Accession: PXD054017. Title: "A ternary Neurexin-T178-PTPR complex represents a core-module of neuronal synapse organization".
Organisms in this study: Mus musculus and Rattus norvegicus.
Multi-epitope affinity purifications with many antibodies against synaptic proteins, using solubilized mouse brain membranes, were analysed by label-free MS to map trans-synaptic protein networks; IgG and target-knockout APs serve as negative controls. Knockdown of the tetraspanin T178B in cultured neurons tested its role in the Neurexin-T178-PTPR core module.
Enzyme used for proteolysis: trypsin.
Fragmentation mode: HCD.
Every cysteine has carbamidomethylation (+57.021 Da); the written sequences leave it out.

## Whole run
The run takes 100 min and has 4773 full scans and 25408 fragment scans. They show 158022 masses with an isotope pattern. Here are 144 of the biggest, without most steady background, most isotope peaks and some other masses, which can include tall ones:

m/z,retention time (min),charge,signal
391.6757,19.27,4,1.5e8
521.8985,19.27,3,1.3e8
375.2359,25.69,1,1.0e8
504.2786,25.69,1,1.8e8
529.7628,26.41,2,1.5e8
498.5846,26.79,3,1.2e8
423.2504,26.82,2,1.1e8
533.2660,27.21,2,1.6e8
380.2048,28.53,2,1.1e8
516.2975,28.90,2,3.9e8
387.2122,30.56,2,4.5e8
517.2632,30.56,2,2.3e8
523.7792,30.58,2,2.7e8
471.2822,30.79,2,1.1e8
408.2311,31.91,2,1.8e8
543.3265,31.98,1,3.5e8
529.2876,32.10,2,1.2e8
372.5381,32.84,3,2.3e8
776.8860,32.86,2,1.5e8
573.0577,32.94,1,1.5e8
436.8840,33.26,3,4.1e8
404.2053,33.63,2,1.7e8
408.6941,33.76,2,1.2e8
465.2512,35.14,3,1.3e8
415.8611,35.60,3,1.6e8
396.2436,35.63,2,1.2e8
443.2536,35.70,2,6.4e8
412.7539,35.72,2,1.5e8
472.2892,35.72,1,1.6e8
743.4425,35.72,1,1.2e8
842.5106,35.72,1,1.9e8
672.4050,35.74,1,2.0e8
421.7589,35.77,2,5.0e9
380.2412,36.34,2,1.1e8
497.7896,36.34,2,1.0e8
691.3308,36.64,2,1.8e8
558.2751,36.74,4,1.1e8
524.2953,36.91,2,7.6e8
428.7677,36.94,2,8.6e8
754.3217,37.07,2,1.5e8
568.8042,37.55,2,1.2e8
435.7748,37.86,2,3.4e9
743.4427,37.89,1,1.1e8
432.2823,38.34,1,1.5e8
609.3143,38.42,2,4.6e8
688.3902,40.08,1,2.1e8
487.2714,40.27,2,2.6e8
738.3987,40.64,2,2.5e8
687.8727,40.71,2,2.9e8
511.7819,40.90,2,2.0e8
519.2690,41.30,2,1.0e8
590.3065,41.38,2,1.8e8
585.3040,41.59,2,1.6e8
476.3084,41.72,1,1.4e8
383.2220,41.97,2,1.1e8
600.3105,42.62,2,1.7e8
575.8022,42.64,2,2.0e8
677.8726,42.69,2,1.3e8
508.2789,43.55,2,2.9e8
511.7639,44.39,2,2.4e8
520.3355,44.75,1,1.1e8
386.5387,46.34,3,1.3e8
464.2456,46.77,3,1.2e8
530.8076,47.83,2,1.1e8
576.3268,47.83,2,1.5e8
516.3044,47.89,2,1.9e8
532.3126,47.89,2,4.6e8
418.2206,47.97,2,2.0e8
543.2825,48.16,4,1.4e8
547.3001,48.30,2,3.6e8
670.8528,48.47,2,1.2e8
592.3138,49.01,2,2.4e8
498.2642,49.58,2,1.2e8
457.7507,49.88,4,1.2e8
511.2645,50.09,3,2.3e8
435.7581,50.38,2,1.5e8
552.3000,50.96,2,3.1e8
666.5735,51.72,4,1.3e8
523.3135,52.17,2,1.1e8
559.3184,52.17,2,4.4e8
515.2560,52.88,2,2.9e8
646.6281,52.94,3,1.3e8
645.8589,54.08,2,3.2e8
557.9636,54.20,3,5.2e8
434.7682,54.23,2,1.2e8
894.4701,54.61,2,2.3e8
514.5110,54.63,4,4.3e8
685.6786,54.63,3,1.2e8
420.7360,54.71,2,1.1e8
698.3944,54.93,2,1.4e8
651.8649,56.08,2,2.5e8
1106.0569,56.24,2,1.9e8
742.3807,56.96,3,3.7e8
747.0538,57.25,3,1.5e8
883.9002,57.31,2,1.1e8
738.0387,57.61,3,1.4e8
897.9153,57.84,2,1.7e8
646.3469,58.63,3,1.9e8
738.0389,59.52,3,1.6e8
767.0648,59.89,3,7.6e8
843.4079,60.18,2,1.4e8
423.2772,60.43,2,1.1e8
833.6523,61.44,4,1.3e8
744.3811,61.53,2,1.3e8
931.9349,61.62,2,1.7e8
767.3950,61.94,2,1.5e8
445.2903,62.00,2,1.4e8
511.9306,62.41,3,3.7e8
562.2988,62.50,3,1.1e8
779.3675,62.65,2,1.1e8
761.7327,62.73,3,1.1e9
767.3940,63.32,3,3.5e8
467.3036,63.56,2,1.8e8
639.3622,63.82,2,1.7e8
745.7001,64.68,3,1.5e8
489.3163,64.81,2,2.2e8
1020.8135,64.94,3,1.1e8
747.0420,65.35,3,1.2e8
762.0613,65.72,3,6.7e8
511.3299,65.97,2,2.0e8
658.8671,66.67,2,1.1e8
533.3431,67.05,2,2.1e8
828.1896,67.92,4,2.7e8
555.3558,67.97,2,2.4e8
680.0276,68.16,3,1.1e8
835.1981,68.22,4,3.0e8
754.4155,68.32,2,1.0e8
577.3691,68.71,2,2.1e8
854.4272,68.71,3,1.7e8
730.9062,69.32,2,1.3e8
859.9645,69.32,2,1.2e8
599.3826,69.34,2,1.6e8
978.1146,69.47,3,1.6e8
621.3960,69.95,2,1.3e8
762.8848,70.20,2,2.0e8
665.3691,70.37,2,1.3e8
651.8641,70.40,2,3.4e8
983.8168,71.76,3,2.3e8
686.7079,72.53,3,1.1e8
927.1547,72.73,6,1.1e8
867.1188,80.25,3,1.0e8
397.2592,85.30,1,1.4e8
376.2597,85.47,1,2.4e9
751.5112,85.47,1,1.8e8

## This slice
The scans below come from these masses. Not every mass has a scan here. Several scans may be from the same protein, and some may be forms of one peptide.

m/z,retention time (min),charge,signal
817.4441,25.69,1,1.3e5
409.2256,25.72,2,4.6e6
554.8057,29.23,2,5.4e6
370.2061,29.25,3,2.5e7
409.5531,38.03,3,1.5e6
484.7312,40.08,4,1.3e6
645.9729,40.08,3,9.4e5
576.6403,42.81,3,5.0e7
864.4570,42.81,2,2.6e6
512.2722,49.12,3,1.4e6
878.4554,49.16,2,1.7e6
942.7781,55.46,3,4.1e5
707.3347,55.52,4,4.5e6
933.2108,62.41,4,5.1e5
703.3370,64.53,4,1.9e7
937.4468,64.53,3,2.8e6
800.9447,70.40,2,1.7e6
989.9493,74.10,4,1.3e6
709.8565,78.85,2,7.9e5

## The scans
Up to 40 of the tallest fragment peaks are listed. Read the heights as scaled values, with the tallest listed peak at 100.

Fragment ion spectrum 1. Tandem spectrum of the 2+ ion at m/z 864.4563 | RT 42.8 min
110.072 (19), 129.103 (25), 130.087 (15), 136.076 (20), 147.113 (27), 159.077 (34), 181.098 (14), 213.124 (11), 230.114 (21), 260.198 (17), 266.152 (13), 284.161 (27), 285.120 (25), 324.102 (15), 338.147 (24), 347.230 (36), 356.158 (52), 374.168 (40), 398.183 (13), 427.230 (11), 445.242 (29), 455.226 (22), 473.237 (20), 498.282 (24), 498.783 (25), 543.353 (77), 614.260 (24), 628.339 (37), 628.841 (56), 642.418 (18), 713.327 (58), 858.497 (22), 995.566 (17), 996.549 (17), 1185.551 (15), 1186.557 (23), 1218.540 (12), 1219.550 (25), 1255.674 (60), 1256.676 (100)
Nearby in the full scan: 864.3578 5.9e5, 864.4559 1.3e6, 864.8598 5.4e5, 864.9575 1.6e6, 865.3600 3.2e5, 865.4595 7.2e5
Sequences that fit: {"SAASGVPYHSEVPVSLK": "99%"}
From: Spectrin beta chain (Sptbn1, A6JQC5, Rattus norvegicus)
Ion assignments: Imm-H 110.072 | y1-H2O 129.103 | y1-NH3 130.087 | Imm-Y 136.076 | y1 147.113 | b2 159.077 | b3 230.114 | y2 260.198 | internal PVS-H2O 266.152 | internal PVS 284.161 | y3 347.230 | b5-H2O 356.158 | b5 374.168 | internal PYH 398.183 | a6 445.242 | b6-H2O 455.226 | b6 473.237 | y9^2+ 498.282 | y9^2+ 13C 498.783 | y5 543.353 | internal PYHSE 614.260 | y11^2+ 628.339 | y11^2+ 13C 628.841 | y6 642.418 | internal PYHSEV 713.327 | y8 858.497 | b12 1185.551 | y11 1255.674

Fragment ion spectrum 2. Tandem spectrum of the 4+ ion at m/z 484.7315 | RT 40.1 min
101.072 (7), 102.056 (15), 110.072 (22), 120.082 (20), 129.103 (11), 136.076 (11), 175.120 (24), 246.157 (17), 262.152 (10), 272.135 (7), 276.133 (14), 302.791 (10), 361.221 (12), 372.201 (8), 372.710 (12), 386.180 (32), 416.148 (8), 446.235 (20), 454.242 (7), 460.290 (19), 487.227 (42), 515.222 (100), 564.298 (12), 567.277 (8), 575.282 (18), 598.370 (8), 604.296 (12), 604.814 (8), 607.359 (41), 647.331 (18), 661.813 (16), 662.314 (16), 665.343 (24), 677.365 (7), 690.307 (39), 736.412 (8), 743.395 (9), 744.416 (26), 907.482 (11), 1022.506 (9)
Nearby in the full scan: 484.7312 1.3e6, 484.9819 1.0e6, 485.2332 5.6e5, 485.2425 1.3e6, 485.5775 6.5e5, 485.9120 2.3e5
Sequences that fit: {"RDNEVDGQDYHFVVSR": "99%"}
From: Disks large homolog 3 (Dlg3, P70175, Mus musculus)
Ion assignments: Imm-Q 101.072 | Imm-E 102.056 | Imm-H 110.072 | Imm-F 120.082 | Imm-Y 136.076 | y1 175.120 | y2 262.152 | b2 272.135 | y3 361.221 | y6^2+ 372.710 | b3 386.180 | y7^2+ 454.242 | y4 460.290 | a4 487.227 | b4 515.222 | y9-NH3^2+ 567.277 | y10^2+ 604.296 | y5 607.359 | y11^2+ 661.813 | y11^2+ 13C 662.314 | y6 744.416 | y7 907.482 | y8 1022.506
Looks chimeric with: RPYFTVDEAEAR (3+), giving y2 246.157 | y4 446.235 | b4 564.298 | y5 575.282 | b5 665.343 | y6 690.307

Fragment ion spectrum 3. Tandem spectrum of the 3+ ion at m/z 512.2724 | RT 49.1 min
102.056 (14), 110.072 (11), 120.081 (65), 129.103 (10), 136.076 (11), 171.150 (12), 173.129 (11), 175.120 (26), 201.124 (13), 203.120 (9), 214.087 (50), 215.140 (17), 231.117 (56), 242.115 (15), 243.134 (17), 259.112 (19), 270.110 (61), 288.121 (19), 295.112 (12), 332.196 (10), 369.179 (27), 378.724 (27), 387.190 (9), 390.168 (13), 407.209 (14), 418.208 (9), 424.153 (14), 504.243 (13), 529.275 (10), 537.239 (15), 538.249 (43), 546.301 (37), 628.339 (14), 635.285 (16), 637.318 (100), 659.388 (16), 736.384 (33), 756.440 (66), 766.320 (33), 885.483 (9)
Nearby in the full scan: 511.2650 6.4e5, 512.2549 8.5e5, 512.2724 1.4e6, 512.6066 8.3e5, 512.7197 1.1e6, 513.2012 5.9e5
Sequences that fit: {"FM(ox)ELLEPLNERK": "99%"}
From: Spectrin beta chain (Sptbn1, A6JQC5, Rattus norvegicus)
Ion assignments: Imm-E 102.056 | Imm-F 120.081 | y1-H2O 129.103 | b2 295.112 | y6^2+ 378.724 | b3 424.153 | y4-NH3 529.275 | b4 537.239 | y4 546.301 | y5 659.388 | y6 756.440 | y7 885.483

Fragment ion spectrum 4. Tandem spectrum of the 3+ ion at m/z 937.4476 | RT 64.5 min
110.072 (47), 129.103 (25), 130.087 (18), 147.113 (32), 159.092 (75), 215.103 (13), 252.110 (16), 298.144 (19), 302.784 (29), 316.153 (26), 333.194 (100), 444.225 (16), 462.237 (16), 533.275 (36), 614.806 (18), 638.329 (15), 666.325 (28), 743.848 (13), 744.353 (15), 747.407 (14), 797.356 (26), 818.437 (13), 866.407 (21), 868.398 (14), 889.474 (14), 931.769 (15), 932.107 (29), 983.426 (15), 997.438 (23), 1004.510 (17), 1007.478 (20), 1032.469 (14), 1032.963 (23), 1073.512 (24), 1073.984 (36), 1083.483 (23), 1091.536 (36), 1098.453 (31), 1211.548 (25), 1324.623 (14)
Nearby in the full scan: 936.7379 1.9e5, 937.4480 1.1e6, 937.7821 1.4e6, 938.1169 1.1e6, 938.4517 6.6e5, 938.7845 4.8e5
Sequences that fit: {"VDTVNHMADDLINSGHSDAATIAEWK": "99%"}
From: Spectrin beta chain (Sptbn1, A6JQC5, Rattus norvegicus)
Ion assignments: Imm-H 110.072 | y1-H2O 129.103 | y1-NH3 130.087 | y1 147.113 | Imm-W 159.092 | b2 215.103 | internal NH 252.110 | b3-H2O 298.144 | b3 316.153 | y2 333.194 | y3-H2O 444.225 | y3 462.237 | y4 533.275 | y11^2+ 614.806 | a6 638.329 | b6 666.325 | y14^2+ 743.848 | y14^2+ 13C 744.353 | y6 747.407 | b7 797.356 | y7 818.437 | b8 868.398 | y8 889.474 | precursor-NH3^3+ 931.769 | precursor-NH3^3+ 13C 932.107 | b9 983.426 | y9 1004.510 | y19^2+ 1007.478 | b20^2+ 1032.469 | b20^2+ 13C 1032.963 | y10-H2O 1073.512 | b21-H2O^2+ 1073.984 | y10 1091.536 | b10 1098.453 | b11 1211.548 | b12 1324.623

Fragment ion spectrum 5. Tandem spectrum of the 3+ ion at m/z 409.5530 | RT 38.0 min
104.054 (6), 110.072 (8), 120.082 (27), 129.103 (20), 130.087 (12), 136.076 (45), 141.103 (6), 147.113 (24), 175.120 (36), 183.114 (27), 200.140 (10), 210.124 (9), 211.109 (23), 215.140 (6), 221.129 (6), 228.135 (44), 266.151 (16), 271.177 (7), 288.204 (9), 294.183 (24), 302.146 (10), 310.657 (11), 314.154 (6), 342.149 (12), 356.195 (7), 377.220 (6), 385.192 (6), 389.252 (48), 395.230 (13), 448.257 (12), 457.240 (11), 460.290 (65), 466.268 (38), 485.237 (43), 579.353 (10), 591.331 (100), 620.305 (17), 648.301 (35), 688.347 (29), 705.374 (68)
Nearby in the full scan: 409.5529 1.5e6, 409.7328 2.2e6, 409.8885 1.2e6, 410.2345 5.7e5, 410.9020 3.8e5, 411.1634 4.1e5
Sequences that fit: unidentified

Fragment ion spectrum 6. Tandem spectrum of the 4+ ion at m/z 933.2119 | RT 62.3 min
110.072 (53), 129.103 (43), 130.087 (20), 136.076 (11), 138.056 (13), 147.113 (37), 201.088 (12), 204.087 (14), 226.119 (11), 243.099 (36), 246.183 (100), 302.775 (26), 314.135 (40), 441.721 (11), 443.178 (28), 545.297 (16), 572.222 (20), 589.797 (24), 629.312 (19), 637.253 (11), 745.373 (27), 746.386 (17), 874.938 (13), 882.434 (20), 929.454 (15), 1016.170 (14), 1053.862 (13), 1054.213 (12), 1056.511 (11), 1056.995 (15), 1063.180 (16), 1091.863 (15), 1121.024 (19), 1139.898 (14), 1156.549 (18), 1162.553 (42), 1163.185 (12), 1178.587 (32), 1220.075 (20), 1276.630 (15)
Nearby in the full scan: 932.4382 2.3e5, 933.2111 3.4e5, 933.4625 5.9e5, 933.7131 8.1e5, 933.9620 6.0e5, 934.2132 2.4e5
Sequences that fit: {"(fo)-DVAEEISNYRPTIDTLHEQAGALPQAHAESPDVK": "40%"}
From: Spectrin beta chain (Sptbn1, A6JQC5, Rattus norvegicus), if the peptide is right
Ion assignments: Imm-H 110.072 | y1-H2O 129.103 | y1-NH3 130.087 | Imm-Y 136.076 | y1 147.113 | internal AE 201.088 | internal PQ 226.119 | b2 243.099 | y2 246.183 | b3 314.135 | y8^2+ 441.721 | b4 443.178 | y5 545.297 | b5 572.222 | y11^2+ 589.797 | y7 745.373 | y8 882.434 | b18^2+ 1056.511 | y11 1178.587 | b22^2+ 1220.075 | b23^2+ 1276.630

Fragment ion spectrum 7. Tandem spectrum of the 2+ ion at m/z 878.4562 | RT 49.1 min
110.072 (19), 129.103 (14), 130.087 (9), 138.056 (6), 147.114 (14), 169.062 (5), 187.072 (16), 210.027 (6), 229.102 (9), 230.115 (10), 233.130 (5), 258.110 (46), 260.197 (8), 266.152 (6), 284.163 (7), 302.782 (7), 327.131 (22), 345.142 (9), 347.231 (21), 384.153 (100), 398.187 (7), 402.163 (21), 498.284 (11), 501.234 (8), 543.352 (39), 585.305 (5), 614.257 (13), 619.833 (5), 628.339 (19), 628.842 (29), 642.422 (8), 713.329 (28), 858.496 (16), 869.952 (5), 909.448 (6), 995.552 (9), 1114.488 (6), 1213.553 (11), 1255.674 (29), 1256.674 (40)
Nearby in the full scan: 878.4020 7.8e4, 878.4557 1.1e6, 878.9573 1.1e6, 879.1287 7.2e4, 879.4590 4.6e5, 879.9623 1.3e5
Compared with scan 1, this peptide measures about 28.00 Da heavier. Shared peaks include scan 1's y2, y3, y5, y6, y8, y9^2+, y11 and y11^2+. Shifted by that mass: scan 1's b2 to 187.072, b3 to 258.110, b5 to 402.163, b6 to 501.234, b12 to 1213.553.
Sequences that fit: {"(fo)-SAASGVPYHSEVPVSLK": "90%"}
From: Spectrin beta chain (Sptbn1, A6JQC5, Rattus norvegicus)
Ion assignments: Imm-H 110.072 | y1-H2O 129.103 | y1-NH3 130.087 | y1 147.114 | b2-H2O 169.062 | b2 187.072 | a3 230.115 | b3 258.110 | y2 260.197 | internal PVS-H2O 266.152 | internal PVS 284.163 | b4-H2O 327.131 | b4 345.142 | y3 347.231 | b5-H2O 384.153 | internal PYH 398.187 | b5 402.163 | y9^2+ 498.284 | b6 501.234 | y5 543.352 | internal PYHSE 614.257 | y11-NH3^2+ 619.833 | y11^2+ 628.339 | y11^2+ 13C 628.842 | y6 642.422 | internal PYHSEV 713.329 | y8 858.496 | y9 995.552 | b11 1114.488 | b12 1213.553 | y11 1255.674 | y11 13C 1256.674

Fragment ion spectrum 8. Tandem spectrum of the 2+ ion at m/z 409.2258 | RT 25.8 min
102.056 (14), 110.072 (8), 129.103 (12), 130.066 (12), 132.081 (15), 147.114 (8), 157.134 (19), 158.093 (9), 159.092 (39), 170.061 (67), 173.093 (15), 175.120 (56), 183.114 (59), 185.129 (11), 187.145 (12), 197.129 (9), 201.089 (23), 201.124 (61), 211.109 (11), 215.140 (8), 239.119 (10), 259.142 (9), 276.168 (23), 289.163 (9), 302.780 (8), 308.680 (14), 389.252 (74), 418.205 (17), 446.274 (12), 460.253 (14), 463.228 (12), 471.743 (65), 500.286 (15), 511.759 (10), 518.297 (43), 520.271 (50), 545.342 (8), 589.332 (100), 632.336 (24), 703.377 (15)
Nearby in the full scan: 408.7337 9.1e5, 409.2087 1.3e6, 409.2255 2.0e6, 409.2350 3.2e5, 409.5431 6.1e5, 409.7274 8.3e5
Sequences that fit: {"EVAELTR": "95%"}
From: Spectrin beta chain (Sptbn1, A6JQC5, Rattus norvegicus)
Ion assignments: a1 102.056 | y1-NH3 158.093 | internal AE-CO 173.093 | y1 175.120 | internal LT-CO 187.145 | internal LT-H2O 197.129 | internal AE 201.089 | a2 201.124 | b2-H2O 211.109 | internal LT 215.140 | y2-NH3 259.142 | y2 276.168 | y3 389.252 | y4-H2O 500.286 | y4 518.297 | y5 589.332

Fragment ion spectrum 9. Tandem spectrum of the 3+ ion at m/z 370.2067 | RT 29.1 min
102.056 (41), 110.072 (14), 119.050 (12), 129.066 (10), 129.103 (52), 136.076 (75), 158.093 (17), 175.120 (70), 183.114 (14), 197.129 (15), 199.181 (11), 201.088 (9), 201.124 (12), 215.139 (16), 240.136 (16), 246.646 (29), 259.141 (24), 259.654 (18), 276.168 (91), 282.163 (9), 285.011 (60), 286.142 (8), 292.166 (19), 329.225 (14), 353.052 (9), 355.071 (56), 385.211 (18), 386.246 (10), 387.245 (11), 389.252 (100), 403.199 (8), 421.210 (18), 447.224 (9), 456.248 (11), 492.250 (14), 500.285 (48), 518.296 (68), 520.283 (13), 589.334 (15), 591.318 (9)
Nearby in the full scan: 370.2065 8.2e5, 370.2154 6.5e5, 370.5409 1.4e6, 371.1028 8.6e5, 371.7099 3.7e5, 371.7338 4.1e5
Compared with scan 8, this peptide measures about 291.16 Da heavier. The peaks in common include that scan's y1, y2, y3, y4 and y5.
Sequences that fit: {"YKEVAELTR": "99%"}
From: Spectrin beta chain (Sptbn1, A6JQC5, Rattus norvegicus)
Ion assignments: Imm-E 102.056 | Imm-Y 136.076 | y1-NH3 158.093 | y1 175.120 | internal LT-H2O 197.129 | internal AE 201.088 | internal LT 215.139 | y2-NH3 259.141 | y4^2+ 259.654 | y2 276.168 | b2 292.166 | y3 389.252 | b3-H2O 403.199 | b3 421.210 | y4-H2O 500.285 | y4 518.296 | b4 520.283 | y5 589.334 | b5 591.318

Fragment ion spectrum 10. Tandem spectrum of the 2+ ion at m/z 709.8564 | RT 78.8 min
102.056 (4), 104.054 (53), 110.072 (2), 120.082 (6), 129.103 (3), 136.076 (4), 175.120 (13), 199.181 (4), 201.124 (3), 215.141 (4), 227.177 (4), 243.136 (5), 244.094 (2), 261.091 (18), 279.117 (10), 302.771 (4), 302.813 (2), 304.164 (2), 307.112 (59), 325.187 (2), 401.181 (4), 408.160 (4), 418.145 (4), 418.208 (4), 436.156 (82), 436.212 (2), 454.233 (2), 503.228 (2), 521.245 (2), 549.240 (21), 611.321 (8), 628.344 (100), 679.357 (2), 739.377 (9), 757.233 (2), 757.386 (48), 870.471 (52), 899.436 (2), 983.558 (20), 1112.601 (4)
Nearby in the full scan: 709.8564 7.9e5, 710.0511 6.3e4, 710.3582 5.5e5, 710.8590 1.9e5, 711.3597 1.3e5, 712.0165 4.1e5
Sequences that fit: {"(fo)-FMELLEPLNER": "85%"}
From: Spectrin beta chain (Sptbn1, A6JQC5, Rattus norvegicus)
Ion assignments: Imm-E 102.056 | Imm-M 104.054 | Imm-F 120.082 | y1 175.120 | internal LL-CO 199.181 | internal EL-CO 215.141 | internal LL 227.177 | internal EL 243.136 | internal NE 244.094 | internal ME 261.091 | a2 279.117 | y2 304.164 | b2 307.112 | internal PLN 325.187 | y3-NH3 401.181 | a3 408.160 | b3-H2O 418.145 | y3 418.208 | b3 436.156 | internal EPLN 454.233 | a4 521.245 | b4 549.240 | y5-NH3 611.321 | y5 628.344 | y6-H2O 739.377 | y6 757.386 | y7 870.471 | y8 983.558 | y9 1112.601

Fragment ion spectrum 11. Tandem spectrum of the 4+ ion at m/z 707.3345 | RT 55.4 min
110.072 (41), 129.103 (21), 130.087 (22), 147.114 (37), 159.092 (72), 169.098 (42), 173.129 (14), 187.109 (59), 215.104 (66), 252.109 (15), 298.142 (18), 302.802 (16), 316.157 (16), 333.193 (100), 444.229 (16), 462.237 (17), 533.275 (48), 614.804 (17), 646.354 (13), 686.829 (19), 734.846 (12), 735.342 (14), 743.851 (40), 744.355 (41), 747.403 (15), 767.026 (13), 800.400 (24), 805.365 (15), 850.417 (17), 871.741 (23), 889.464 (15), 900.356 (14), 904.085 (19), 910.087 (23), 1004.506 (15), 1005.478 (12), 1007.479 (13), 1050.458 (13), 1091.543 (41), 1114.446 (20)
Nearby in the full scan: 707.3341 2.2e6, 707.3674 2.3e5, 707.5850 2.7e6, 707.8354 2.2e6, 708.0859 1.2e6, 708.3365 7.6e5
Compared with scan 4, the neutral mass is about 15.99 Da heavier. The peaks in common include scan 4's y4, y6, y8, y9, y10, y11^2+, y14^2+ and y19^2+. Shifted by that mass: that scan's b10 to 1114.446.
Sequences that fit: {"VDTVNHM(ox)ADDLINSGHSDAATIAEWK": "99%"}
From: Spectrin beta chain (Sptbn1, A6JQC5, Rattus norvegicus)
Ion assignments: Imm-H 110.072 | y1-H2O 129.103 | y1-NH3 130.087 | y1 147.114 | Imm-W 159.092 | a2 187.109 | b2 215.104 | internal NH 252.109 | b3-H2O 298.142 | y2 333.193 | y3-H2O 444.229 | y3 462.237 | y4 533.275 | y11^2+ 614.804 | y5 646.354 | y13^2+ 686.829 | y14-H2O^2+ 734.846 | y14-NH3^2+ 735.342 | y14^2+ 743.851 | y14^2+ 13C 744.355 | y6 747.403 | y15^2+ 800.400 | y8 889.464 | y9 1004.506 | y19^2+ 1007.479 | b10-CH4SO 1050.458 | y10 1091.543 | b10 1114.446

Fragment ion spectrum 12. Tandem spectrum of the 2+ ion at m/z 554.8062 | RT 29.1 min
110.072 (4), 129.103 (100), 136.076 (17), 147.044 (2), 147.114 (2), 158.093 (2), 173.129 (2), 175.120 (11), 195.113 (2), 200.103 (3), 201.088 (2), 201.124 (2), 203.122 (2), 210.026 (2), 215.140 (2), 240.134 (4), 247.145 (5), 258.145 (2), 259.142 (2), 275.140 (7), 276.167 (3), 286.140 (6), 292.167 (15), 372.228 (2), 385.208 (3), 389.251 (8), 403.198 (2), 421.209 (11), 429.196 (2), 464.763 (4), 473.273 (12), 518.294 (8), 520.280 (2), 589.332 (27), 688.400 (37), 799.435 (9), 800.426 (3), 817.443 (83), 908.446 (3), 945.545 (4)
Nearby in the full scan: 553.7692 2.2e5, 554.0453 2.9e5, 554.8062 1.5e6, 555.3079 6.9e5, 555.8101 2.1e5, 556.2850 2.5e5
The same neutral mass as scan 9, in a different charge state and at about the same time. Recurring here: scan 9's b2, b3, b4, y1, y2, y3, y4 and y5.
Sequences that fit: {"YKEVAELTR": "99%"}
From: Spectrin beta chain (Sptbn1, A6JQC5, Rattus norvegicus)
Ion assignments: Imm-Y 136.076 | y1-NH3 158.093 | y1 175.120 | internal AE 201.088 | internal LT 215.140 | internal KE-H2O 240.134 | internal KE 258.145 | y2-NH3 259.142 | b2-NH3 275.140 | y2 276.167 | b2 292.167 | y3-NH3 372.228 | y3 389.251 | b3-H2O 403.198 | b3 421.209 | internal EVAE 429.196 | y8-NH3^2+ 464.763 | y8^2+ 473.273 | y4 518.294 | b4 520.280 | y5 589.332 | y6 688.400 | y7-H2O 799.435 | y7 817.443 | y8 945.545

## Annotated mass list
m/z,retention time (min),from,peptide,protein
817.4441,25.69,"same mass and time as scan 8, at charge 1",EVAELTR,Sptbn1
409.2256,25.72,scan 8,EVAELTR,Sptbn1
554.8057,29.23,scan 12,YKEVAELTR,Sptbn1
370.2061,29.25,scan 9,YKEVAELTR,Sptbn1
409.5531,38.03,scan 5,unknown,-
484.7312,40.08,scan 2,RDNEVDGQDYHFVVSR,Dlg3
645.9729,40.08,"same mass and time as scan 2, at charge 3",RDNEVDGQDYHFVVSR,Dlg3
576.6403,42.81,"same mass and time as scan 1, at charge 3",SAASGVPYHSEVPVSLK,Sptbn1
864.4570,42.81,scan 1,SAASGVPYHSEVPVSLK,Sptbn1
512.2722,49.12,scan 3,FM(ox)ELLEPLNERK,Sptbn1
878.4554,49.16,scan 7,(fo)-SAASGVPYHSEVPVSLK,Sptbn1
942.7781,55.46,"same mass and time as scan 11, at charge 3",VDTVNHM(ox)ADDLINSGHSDAATIAEWK,Sptbn1
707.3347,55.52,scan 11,VDTVNHM(ox)ADDLINSGHSDAATIAEWK,Sptbn1
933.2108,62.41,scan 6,(fo)-DVAEEISNYRPTIDTLHEQAGALPQAHAESPDVK (only a guess),"Sptbn1, if the peptide is right"
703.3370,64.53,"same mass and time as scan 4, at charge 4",VDTVNHMADDLINSGHSDAATIAEWK,Sptbn1
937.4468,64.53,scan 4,VDTVNHMADDLINSGHSDAATIAEWK,Sptbn1
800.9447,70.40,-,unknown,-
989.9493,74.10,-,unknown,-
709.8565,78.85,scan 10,(fo)-FMELLEPLNER,Sptbn1

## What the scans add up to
- Scans 1, 3, 4, 7, 8, 9, 10, 11 and 12: 6 peptides of Spectrin beta chain (Sptbn1, A6JQC5, Rattus norvegicus). These scans cover residues 831-839, 1467-1478, 1755-1780 and 2241-2257 of its 2363 residues. Scan 6 may belong here too.